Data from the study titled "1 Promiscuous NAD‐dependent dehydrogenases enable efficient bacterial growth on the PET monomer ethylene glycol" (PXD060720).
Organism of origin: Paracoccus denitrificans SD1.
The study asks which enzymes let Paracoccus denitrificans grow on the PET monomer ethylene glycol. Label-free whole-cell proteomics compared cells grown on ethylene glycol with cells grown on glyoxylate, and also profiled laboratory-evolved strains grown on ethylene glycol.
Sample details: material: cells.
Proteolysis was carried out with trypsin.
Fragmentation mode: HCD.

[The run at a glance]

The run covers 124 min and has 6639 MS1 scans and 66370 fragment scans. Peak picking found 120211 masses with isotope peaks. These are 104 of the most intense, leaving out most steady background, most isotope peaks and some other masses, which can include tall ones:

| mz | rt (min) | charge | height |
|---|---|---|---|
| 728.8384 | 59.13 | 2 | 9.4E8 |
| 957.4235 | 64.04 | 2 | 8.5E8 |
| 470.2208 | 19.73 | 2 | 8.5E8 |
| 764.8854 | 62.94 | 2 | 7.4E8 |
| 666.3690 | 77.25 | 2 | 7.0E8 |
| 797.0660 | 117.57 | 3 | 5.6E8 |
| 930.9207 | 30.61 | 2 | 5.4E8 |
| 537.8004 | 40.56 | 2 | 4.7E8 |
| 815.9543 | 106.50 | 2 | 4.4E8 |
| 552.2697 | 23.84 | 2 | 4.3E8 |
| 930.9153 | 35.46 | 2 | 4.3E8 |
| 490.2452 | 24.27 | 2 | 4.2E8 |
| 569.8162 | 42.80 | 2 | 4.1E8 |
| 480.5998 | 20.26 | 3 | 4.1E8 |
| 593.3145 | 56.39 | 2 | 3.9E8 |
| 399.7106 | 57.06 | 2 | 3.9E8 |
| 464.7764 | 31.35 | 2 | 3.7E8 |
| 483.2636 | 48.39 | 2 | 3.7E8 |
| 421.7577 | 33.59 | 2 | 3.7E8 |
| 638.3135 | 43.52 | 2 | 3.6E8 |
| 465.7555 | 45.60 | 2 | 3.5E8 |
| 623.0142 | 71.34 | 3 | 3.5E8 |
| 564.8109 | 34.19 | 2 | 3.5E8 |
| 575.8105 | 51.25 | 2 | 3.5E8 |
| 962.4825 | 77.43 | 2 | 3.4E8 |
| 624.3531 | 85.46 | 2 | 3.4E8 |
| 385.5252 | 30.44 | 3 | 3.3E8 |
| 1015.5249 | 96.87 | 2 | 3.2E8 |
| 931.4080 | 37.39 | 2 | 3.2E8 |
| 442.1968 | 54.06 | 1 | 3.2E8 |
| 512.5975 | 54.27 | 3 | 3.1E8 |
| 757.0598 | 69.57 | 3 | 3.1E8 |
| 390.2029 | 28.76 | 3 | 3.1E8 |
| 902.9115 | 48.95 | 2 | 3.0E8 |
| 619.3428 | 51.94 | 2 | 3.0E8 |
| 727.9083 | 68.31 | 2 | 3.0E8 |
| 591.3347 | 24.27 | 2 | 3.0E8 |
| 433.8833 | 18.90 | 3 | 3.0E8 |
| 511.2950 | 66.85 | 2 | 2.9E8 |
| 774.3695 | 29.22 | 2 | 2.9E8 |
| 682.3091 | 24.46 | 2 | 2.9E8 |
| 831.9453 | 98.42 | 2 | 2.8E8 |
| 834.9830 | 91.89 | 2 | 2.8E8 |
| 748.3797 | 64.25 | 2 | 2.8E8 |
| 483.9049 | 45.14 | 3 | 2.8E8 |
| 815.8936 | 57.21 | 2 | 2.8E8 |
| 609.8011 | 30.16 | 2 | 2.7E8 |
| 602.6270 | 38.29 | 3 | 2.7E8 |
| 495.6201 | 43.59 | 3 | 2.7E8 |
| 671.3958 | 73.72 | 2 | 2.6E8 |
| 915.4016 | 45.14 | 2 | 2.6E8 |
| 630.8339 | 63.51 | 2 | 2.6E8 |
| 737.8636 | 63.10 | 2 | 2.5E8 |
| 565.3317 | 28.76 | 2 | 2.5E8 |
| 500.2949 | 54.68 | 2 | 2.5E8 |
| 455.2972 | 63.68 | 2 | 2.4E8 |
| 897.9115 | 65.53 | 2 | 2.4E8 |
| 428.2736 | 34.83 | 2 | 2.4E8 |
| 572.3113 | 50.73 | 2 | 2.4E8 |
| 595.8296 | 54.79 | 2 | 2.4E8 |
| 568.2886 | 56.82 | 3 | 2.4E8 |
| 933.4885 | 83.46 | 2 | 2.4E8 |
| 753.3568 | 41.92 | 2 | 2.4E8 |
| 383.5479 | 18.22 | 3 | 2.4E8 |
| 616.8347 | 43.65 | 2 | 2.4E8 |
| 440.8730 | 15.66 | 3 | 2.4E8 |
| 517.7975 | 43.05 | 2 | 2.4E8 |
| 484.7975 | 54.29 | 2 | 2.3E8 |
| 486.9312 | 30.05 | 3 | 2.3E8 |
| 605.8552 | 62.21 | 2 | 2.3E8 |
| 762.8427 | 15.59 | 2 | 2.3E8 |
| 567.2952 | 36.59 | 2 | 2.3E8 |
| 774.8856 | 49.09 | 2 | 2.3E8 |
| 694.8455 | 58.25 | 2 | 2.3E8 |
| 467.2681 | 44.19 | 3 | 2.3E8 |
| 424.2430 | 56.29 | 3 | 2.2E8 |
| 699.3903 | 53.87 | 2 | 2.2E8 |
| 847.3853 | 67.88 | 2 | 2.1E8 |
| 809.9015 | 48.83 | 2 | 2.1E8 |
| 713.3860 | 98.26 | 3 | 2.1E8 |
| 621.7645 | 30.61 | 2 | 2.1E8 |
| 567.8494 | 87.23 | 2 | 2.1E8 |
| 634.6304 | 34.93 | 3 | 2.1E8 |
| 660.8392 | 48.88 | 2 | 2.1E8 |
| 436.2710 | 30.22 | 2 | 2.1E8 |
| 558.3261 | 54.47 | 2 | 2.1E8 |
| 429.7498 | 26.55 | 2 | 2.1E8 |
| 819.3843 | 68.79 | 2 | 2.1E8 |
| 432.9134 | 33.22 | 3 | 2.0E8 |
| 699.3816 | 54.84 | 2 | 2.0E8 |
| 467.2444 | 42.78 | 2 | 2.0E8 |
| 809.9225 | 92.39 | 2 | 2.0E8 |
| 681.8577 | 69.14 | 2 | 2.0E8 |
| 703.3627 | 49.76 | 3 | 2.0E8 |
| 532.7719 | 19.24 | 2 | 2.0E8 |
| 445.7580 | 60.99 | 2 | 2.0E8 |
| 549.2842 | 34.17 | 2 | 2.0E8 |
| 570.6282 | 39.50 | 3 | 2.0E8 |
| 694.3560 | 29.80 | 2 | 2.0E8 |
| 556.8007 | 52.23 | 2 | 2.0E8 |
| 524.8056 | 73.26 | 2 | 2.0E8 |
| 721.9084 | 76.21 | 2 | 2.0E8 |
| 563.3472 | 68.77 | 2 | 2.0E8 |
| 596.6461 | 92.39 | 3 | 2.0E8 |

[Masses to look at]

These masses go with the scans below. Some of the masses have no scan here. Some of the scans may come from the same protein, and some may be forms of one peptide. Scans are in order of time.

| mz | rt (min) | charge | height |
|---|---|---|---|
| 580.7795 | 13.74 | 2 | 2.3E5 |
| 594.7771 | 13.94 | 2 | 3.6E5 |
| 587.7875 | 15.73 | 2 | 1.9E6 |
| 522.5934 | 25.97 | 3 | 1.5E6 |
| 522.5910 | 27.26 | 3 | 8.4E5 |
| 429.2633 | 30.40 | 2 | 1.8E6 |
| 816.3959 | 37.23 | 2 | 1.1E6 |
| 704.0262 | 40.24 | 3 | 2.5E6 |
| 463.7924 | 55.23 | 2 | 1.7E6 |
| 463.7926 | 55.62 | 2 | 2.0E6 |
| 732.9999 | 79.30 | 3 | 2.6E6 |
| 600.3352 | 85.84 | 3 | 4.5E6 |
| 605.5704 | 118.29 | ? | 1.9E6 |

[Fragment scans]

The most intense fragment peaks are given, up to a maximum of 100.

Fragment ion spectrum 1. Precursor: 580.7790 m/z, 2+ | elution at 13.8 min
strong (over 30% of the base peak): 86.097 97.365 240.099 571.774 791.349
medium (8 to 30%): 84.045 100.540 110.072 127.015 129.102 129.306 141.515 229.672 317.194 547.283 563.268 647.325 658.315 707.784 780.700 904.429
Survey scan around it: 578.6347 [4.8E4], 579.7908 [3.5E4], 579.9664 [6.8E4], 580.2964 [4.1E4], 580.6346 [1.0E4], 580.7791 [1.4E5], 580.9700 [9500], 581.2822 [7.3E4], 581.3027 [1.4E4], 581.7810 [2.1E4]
Assignment: QQLDETEAAR (confidence 90%)
Protein: OmpA/MotB domain protein (Pden_1404, A1B1W1)
Marked peaks: imm. E-H2O = 84.05, imm. L/I = 86.10, b2-NH3 = 240.10, y3 = 317.19, y5 = 547.28, p-H2O²⁺ = 571.77, y6-H2O = 658.32, y7 = 791.35, y8 = 904.43

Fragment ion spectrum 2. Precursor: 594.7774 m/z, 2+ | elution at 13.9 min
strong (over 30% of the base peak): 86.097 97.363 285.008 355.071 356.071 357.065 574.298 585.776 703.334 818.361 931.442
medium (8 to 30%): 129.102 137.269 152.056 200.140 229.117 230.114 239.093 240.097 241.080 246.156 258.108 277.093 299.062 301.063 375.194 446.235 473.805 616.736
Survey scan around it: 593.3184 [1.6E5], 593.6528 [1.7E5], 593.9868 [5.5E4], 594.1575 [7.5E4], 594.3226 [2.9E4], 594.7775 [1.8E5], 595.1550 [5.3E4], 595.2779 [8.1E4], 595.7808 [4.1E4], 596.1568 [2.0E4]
Assignment: QELDEQAEAR (confidence 99%)
Protein: OmpA/MotB domain protein (Pden_1404, A1B1W1)
Marked peaks: imm. L/I = 86.10, int. LD = 229.12, a2 = 230.11, b2-H2O = 240.10, b2-NH3 = 241.08, y2 = 246.16, b2 = 258.11, y3 = 375.19, y4 = 446.24, y5 = 574.30, p-H2O²⁺ = 585.78, y6 = 703.33, y7 = 818.36, y8 = 931.44

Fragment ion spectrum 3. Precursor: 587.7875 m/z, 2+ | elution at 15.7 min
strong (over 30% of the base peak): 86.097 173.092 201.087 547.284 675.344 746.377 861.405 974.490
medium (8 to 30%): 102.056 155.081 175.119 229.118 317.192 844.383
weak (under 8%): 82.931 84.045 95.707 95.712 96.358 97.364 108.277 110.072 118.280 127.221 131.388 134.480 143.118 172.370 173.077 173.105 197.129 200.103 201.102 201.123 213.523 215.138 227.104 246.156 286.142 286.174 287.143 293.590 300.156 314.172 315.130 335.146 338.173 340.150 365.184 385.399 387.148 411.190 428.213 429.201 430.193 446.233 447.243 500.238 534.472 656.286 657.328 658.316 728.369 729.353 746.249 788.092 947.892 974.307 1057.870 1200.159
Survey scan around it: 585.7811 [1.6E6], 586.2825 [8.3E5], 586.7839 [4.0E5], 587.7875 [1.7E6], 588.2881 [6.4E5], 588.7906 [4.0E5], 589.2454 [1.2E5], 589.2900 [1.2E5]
Assignment: AEIDAQTEAAR (confidence 99%)
Protein: OmpA/MotB domain protein (Pden_1404, A1B1W1)
Marked peaks: imm. E-H2O = 84.05, imm. L/I = 86.10, imm. E = 102.06, a2 = 173.09, y1 = 175.12, int. AQ = 200.10, b2 = 201.09, int. ID-CO = 201.12, int. ID = 229.12, y2 = 246.16, a3 = 286.17, int. IDA = 300.16, b3 = 314.17, int. DAQ = 315.13, y3 = 317.19, y6²⁺ = 338.17, y7-NH3²⁺ = 365.18, b4-H2O = 411.19, int. IDAQ = 428.21, b4 = 429.20, int. AQTE = 430.19, y4 = 446.23, b5 = 500.24, y5 = 547.28, y6-H2O = 657.33, y6-NH3 = 658.32, y6 = 675.34, y7-H2O = 728.37, b7 = 729.35, y7 = 746.38, y8-NH3 = 844.38, y8 = 861.41, y9 = 974.49

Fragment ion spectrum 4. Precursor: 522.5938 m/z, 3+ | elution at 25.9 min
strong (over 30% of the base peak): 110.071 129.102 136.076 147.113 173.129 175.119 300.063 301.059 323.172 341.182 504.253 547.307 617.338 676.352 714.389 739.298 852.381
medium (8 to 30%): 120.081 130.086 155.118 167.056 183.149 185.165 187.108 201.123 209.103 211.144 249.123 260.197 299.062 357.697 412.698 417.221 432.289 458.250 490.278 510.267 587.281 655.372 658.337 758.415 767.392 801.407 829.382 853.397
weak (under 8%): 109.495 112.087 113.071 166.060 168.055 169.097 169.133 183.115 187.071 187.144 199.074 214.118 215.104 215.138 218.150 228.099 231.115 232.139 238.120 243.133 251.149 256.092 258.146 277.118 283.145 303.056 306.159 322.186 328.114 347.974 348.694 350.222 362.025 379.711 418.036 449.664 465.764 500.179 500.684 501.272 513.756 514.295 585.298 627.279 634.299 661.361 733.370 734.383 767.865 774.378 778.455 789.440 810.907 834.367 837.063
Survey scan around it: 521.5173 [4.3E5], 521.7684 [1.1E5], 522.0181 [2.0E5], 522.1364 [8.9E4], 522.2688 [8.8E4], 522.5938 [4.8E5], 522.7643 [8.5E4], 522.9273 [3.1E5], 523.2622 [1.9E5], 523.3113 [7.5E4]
Assignment: VDGHTDNLPLSGQGR (confidence 99%)
Protein: OmpA/MotB domain protein (Pden_1404, A1B1W1)
Marked peaks: imm. H = 110.07, imm. R-NH3 = 112.09, y1 = 175.12, a2 = 187.11, b2 = 215.10, y2 = 232.14, int. LSG = 258.15, y7-H2O²⁺ = 348.69, y7²⁺ = 357.70, y4 = 417.22, y5 = 504.25, y6 = 617.34, y13²⁺ = 676.35, y7 = 714.39, b7 = 739.30, b8-H2O = 834.37, b8 = 852.38

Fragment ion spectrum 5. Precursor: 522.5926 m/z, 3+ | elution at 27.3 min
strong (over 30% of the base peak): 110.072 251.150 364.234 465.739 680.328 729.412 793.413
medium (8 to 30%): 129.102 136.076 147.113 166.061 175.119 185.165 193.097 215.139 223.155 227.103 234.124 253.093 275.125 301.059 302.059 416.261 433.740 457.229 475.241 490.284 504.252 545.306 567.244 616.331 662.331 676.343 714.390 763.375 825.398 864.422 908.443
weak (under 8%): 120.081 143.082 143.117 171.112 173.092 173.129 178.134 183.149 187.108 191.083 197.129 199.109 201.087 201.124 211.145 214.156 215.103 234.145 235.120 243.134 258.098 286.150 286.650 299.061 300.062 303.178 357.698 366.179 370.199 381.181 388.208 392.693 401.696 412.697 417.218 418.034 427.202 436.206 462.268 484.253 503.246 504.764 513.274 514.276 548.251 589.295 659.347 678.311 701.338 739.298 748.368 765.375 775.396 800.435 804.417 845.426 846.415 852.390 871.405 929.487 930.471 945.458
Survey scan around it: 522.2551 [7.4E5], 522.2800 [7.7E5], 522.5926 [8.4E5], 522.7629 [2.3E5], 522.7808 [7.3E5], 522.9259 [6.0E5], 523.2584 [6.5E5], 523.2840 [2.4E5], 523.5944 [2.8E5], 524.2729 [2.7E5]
Assignment: HHLSPETSMEIQR isolated at M+1 (confidence 90%)
Marked peaks: imm. H = 110.07, y1 = 175.12, b2 = 275.13, y2-NH3 = 286.15, b5²⁺ = 286.65, y2 = 303.18, b3-H2O = 370.20, b3 = 388.21, b7-H2O²⁺ = 392.69, b7²⁺ = 401.70, y3 = 416.26, b8-H2O²⁺ = 436.21, b4-H2O = 457.23, b4 = 475.24, y4 = 545.31, y5 = 676.34, b6 = 701.34, y6 = 763.38, y7-H2O = 846.42, y7 = 864.42, b8-H2O = 871.41

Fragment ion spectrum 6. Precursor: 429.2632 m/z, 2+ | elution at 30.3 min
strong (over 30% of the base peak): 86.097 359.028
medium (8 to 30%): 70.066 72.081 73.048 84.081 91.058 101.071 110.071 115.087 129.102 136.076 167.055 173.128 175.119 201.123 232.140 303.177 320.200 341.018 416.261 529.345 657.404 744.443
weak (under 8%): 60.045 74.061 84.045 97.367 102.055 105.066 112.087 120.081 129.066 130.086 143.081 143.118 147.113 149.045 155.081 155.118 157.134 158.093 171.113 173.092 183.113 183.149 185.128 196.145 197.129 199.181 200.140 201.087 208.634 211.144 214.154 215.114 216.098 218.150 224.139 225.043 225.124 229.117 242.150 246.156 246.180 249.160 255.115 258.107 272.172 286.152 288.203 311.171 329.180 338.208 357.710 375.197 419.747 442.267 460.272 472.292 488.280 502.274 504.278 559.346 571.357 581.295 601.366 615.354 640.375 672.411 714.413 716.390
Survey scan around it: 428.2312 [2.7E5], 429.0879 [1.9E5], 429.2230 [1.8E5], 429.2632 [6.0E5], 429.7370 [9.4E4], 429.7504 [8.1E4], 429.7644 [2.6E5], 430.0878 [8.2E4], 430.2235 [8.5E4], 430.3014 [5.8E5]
Assignment: LSQILAGR (confidence 99%)
Protein: OmpA/MotB domain protein (Pden_1404, A1B1W1)
Marked peaks: imm. S = 60.05, imm. Q-NH3 = 84.05, imm. L/I = 86.10, imm. Q = 101.07, imm. R-NH3 = 112.09, y1-NH3 = 158.09, a2 = 173.13, y1 = 175.12, b2-H2O = 183.11, b2 = 201.12, y4²⁺ = 208.63, y2-NH3 = 215.11, y2 = 232.14, int. LAG = 242.15, y3-NH3 = 286.15, y3 = 303.18, b3-H2O = 311.17, b3 = 329.18, y4 = 416.26, b4 = 442.27, y5 = 529.35, y6-NH3 = 640.38, y6 = 657.40, y7 = 744.44
Likely co-fragmented peptide: AADLLEAR, charge 2, m/z 429.74; its peaks: b2 = 143.08, y2 = 246.16, b3 = 258.11, y3 = 375.20, y4 = 488.28, y5 = 601.37, y6 = 716.39

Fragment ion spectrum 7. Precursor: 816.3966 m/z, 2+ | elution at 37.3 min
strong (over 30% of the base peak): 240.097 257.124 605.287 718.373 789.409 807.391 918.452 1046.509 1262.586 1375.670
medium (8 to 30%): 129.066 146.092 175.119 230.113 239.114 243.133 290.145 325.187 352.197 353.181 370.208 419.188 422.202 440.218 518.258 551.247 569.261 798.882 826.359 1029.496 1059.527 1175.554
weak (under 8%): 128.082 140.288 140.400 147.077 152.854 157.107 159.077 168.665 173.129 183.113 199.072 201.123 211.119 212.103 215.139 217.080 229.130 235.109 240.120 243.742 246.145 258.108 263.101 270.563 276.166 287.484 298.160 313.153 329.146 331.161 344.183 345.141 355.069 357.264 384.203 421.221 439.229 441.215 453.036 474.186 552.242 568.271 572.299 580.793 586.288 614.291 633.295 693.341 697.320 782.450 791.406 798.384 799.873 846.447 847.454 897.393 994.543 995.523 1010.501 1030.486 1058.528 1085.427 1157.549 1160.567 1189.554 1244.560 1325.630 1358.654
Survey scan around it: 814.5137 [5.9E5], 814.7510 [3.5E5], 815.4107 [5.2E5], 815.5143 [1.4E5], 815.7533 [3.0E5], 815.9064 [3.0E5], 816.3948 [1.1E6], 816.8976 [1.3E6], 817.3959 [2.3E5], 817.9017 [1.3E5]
Assignment: QQLSEQEALSVEDR (confidence 99%)
Protein: OmpA/MotB domain protein (Pden_1404, A1B1W1)
Marked peaks: y1-H2O = 157.11, int. LS-CO = 173.13, y1 = 175.12, int. LS-H2O = 183.11, int. SE-H2O = 199.07, int. LS = 201.12, int. SE = 217.08, a2 = 229.13, int. EQ-CO = 230.11, b2-H2O = 239.11, b2-NH3 = 240.10, b2 = 257.12, int. EQ = 258.11, y2 = 290.15, int. QEA = 329.15, int. SEQ = 345.14, b3-H2O = 352.20, b3-NH3 = 353.18, b3 = 370.21, y3 = 419.19, b4-H2O = 439.23, b4-NH3 = 440.22, int. SEQE = 474.19, y4 = 518.26, b5-H2O = 568.27, b5-NH3 = 569.26, b5 = 586.29, y5 = 605.29, b6-NH3 = 697.32, y6 = 718.37, y7 = 789.41, p-H2O²⁺ = 807.39, b7-NH3 = 826.36, b8-NH3 = 897.39, y8 = 918.45, y9 = 1046.51, y10-H2O = 1157.55, y10 = 1175.55, y11 = 1262.59, b12-NH3 = 1325.63, y12-NH3 = 1358.65, y12 = 1375.67

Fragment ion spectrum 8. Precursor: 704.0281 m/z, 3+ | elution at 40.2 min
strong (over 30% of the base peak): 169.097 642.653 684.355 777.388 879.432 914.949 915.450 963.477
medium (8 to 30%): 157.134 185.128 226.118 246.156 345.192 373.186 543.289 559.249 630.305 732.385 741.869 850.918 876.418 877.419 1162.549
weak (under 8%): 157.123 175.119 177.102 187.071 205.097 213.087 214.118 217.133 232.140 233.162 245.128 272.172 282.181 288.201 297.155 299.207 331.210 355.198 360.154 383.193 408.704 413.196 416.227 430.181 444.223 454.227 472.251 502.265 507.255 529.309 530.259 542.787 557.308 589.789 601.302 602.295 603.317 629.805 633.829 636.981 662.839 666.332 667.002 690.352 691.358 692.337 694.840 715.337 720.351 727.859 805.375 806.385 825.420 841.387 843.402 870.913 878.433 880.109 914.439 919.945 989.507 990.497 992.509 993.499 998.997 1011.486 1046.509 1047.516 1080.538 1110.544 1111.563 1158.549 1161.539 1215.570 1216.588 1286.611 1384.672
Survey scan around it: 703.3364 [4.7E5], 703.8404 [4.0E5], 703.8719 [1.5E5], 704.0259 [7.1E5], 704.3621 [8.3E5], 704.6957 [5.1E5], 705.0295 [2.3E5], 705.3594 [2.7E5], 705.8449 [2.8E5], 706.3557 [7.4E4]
Assignment: LAPAGFADTRPVAQGDAPEAR (confidence 99%)
Protein: OmpA/MotB domain protein (Pden_1404, A1B1W1)
Marked peaks: a2 = 157.13, int. AP = 169.10, y1 = 175.12, int. GF-CO = 177.10, b2 = 185.13, int. AD = 187.07, int. GF = 205.10, int. PAG = 226.12, y2 = 246.16, b3 = 282.18, int. APAG = 297.16, int. PAGF = 373.19, y8-H2O²⁺ = 413.20, int. ADTR = 444.22, y4 = 472.25, y10²⁺ = 507.26, y5 = 543.29, b6 = 557.31, int. PAGFAD = 559.25, y12²⁺ = 633.83, y19³⁺ = 642.65, y20³⁺ = 666.33, y13²⁺ = 684.36, y7 = 715.34, y14²⁺ = 741.87, y15²⁺ = 777.39, y8 = 843.40, y16²⁺ = 850.92, y17-NH3²⁺ = 870.91, y17²⁺ = 879.43, y9 = 914.44, y18²⁺ = 914.95, y18²⁺+i = 915.45, y19²⁺ = 963.48, y20²⁺ = 999.00, b11-NH3 = 1080.54, y11 = 1110.54

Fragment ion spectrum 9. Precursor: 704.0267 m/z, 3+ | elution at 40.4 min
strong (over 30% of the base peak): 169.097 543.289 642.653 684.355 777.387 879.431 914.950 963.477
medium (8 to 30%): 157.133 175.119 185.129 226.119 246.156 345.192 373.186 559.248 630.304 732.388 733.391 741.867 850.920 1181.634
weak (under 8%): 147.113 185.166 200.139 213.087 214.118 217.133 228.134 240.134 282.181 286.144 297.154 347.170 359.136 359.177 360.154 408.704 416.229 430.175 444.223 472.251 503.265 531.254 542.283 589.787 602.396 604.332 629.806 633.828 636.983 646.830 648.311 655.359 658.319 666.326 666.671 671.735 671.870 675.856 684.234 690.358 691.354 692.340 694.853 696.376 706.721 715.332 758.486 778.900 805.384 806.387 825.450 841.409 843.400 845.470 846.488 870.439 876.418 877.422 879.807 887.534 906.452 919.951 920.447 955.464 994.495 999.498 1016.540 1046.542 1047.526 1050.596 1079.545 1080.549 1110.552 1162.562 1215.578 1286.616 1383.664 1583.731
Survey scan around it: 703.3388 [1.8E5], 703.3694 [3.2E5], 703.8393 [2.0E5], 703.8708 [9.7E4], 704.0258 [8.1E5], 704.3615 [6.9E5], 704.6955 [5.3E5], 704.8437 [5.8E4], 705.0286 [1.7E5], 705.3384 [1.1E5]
Same precursor as scan 8 and at about the same time. The peaks in common include that scan's y13²⁺, y14²⁺, y15²⁺, y16²⁺, y17²⁺, y18²⁺, y19²⁺ and y19³⁺.
Assignment: LAPAGFADTRPVAQGDAPEAR (confidence 99%)
Protein: OmpA/MotB domain protein (Pden_1404, A1B1W1)
Marked peaks: a2 = 157.13, int. AP = 169.10, y1 = 175.12, b2 = 185.13, int. PAG = 226.12, int. APA = 240.13, y2 = 246.16, b3 = 282.18, int. APAG = 297.15, int. AGFA = 347.17, int. DTR = 373.19, int. ADTR = 444.22, y4 = 472.25, y5 = 543.29, int. PAGFAD = 559.25, y12²⁺ = 633.83, y19³⁺ = 642.65, y6 = 658.32, y13²⁺ = 684.36, y7 = 715.33, y14²⁺ = 741.87, y15²⁺ = 777.39, y8 = 843.40, y16²⁺ = 850.92, y17²⁺ = 879.43, y18²⁺ = 914.95, y19²⁺ = 963.48, b11-NH3 = 1080.55, y11 = 1110.55

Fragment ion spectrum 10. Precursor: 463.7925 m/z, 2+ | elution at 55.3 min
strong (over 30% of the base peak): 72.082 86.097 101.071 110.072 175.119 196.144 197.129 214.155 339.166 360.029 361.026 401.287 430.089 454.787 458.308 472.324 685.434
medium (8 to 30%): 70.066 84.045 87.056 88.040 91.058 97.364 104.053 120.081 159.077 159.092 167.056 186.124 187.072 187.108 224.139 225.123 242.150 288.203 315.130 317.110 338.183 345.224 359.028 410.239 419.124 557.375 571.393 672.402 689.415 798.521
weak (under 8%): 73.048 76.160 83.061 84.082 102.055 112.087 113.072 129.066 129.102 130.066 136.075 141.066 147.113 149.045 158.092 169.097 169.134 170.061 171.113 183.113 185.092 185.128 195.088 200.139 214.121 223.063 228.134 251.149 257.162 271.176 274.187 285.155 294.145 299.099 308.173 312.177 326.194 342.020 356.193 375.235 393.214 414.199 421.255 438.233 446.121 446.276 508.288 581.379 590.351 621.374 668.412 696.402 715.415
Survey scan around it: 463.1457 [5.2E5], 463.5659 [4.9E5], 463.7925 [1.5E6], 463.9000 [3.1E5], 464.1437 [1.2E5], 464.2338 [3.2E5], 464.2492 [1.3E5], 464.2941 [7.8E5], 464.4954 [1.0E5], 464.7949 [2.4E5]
Assignment: QLNVALLR (confidence 99%)
Protein: OmpA/MotB domain protein (Pden_1404, A1B1W1)
Marked peaks: imm. V = 72.08, imm. Q-NH3 = 84.05, imm. L/I = 86.10, imm. N = 87.06, a1 = 101.07, imm. R-NH3 = 112.09, y1-NH3 = 158.09, int. VA = 171.11, y1 = 175.12, int. AL = 185.13, int. LN-CO = 200.14, a2 = 214.16, b2-H2O = 224.14, b2-NH3 = 225.12, int. LN = 228.13, b2 = 242.15, y2-NH3 = 271.18, int. NVA = 285.16, y2 = 288.20, b3-H2O = 338.18, b3-NH3 = 339.17, b3 = 356.19, y3 = 401.29, b4-NH3 = 438.23, p-H2O²⁺ = 454.79, y4 = 472.32, b5-H2O = 508.29, y5 = 571.39, b6-H2O = 621.37, y6-NH3 = 668.41, y6 = 685.43, y7 = 798.52

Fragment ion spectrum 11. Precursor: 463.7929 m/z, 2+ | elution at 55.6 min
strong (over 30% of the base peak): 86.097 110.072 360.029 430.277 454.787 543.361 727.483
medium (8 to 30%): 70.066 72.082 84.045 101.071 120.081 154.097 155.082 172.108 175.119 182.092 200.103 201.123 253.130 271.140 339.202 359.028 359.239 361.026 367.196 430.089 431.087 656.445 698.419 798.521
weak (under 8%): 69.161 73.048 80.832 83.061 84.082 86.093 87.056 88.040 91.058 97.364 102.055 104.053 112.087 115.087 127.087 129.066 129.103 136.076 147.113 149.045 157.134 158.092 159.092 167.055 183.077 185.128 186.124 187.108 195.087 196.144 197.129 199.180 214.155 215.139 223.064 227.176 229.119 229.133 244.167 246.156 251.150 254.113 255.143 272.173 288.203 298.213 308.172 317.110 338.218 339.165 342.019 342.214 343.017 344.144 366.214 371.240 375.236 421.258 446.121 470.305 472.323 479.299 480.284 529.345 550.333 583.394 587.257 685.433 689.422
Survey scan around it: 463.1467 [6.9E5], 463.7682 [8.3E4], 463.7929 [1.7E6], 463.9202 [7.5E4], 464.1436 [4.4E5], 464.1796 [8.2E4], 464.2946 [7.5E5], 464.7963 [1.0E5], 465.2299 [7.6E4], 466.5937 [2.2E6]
Assignment: QAALLALAR (confidence 99%)
Protein: OmpA/MotB domain protein (Pden_1404, A1B1W1)
Marked peaks: imm. Q-NH3 = 84.05, imm. L/I = 86.10, a1 = 101.07, imm. R-NH3 = 112.09, int. AL-CO = 157.13, y1-NH3 = 158.09, a2 = 172.11, y1 = 175.12, b2-H2O = 182.09, b2-NH3 = 183.08, int. AL = 185.13, int. LL-CO = 199.18, b2 = 200.10, int. LL = 227.18, y2 = 246.16, b3-H2O = 253.13, b3-NH3 = 254.11, b3 = 271.14, int. ALL = 298.21, y3-NH3 = 342.21, y3 = 359.24, b4-H2O = 366.21, b4-NH3 = 367.20, y4 = 430.28, p-H2O²⁺ = 454.79, b5-H2O = 479.30, b5-NH3 = 480.28, y5 = 543.36, b6-H2O = 550.33, y6 = 656.45, y7 = 727.48, y8 = 798.52
Likely co-fragmented peptide: DIDLVVPR, charge 2, m/z 463.77; its peaks: b2 = 229.12, y2 = 272.17, b3 = 344.14, y3 = 371.24, y4 = 470.31, y5 = 583.39, y6 = 698.42

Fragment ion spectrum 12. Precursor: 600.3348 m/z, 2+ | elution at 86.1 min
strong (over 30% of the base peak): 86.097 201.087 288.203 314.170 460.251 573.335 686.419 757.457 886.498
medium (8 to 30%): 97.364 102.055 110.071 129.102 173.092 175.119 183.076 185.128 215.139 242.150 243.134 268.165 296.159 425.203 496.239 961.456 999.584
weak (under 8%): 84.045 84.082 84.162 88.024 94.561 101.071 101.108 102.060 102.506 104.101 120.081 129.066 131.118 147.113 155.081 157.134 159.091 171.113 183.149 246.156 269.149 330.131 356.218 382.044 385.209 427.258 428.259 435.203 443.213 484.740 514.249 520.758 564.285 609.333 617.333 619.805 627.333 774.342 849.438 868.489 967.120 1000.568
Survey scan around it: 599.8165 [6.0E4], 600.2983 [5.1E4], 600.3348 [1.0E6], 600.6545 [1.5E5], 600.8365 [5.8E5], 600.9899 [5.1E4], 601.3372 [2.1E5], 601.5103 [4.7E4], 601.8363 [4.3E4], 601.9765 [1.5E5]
Assignment: EALEALIGDLR (confidence 99%)
Protein: OmpA/MotB domain protein (Pden_1404, A1B1W1)
Marked peaks: imm. E-H2O = 84.05, imm. L/I = 86.10, a1 = 102.06, int. AL-CO = 157.13, int. IG = 171.11, a2 = 173.09, y1 = 175.12, b2-H2O = 183.08, int. AL = 185.13, b2 = 201.09, int. LE-CO = 215.14, int. LE = 243.13, y2 = 288.20, b3-H2O = 296.16, b3 = 314.17, int. ALEA = 385.21, b4-H2O = 425.20, int. LEAL = 427.26, b4 = 443.21, y4 = 460.25, b5-H2O = 496.24, b5 = 514.25, y5 = 573.34, b6 = 627.33, y6 = 686.42, y7 = 757.46, y8-H2O = 868.49, y8 = 886.50, y9 = 999.58

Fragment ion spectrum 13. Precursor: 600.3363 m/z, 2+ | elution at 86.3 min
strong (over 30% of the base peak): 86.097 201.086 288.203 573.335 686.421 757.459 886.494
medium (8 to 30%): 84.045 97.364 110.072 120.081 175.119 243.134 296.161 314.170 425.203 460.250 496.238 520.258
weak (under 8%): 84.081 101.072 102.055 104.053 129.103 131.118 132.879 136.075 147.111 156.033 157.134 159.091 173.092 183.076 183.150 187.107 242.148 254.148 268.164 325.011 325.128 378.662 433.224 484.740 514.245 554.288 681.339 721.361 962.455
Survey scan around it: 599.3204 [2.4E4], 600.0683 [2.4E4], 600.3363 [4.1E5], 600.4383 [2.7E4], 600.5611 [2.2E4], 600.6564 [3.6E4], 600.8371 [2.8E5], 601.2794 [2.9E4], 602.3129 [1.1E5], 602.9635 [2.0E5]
Same precursor as scan 12 and at about the same time. The peaks in common include that scan's b5, y1, y2, y4, y5, y6, y7 and y8.
Assignment: EALEALIGDLR (confidence 99%)
Protein: OmpA/MotB domain protein (Pden_1404, A1B1W1)
Marked peaks: imm. E-H2O = 84.05, imm. L/I = 86.10, a1 = 102.06, a2 = 173.09, y1 = 175.12, b2-H2O = 183.08, b2 = 201.09, int. LE = 243.13, y2 = 288.20, b3-H2O = 296.16, b3 = 314.17, b4-H2O = 425.20, y4 = 460.25, b5-H2O = 496.24, b5 = 514.25, y5 = 573.34, y6 = 686.42, y7 = 757.46, y8 = 886.49

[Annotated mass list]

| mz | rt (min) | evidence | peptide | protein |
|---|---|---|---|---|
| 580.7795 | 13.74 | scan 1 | QQLDETEAAR | OmpA/MotB domain protein (A1B1W1) |
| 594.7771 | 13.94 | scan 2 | QELDEQAEAR | OmpA/MotB domain protein (A1B1W1) |
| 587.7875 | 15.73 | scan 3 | AEIDAQTEAAR | OmpA/MotB domain protein (A1B1W1) |
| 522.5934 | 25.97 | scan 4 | VDGHTDNLPLSGQGR | OmpA/MotB domain protein (A1B1W1) |
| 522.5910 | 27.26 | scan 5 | HHLSPETSMEIQR isolated at M+1 | - |
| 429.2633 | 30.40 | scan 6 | LSQILAGR | OmpA/MotB domain protein (A1B1W1) |
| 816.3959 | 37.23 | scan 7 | QQLSEQEALSVEDR | OmpA/MotB domain protein (A1B1W1) |
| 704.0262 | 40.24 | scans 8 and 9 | LAPAGFADTRPVAQGDAPEAR | OmpA/MotB domain protein (A1B1W1) |
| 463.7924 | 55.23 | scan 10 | QLNVALLR | OmpA/MotB domain protein (A1B1W1) |
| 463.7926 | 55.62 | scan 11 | QAALLALAR | OmpA/MotB domain protein (A1B1W1) |
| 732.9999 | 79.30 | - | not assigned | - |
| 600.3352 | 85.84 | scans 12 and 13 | EALEALIGDLR | OmpA/MotB domain protein (A1B1W1) |
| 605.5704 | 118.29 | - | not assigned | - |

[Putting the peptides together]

- Scans 1, 2, 3, 4, 6, 7, 8, 9, 10, 11, 12 and 13: 10 peptides of OmpA/MotB domain protein (Pden_1404, A1B1W1). These scans cover residues 102-112, 119-129, 137-146, 196-205, 212-234, 278-285, 322-329, 386-400 and 430-450 of its 463 residues.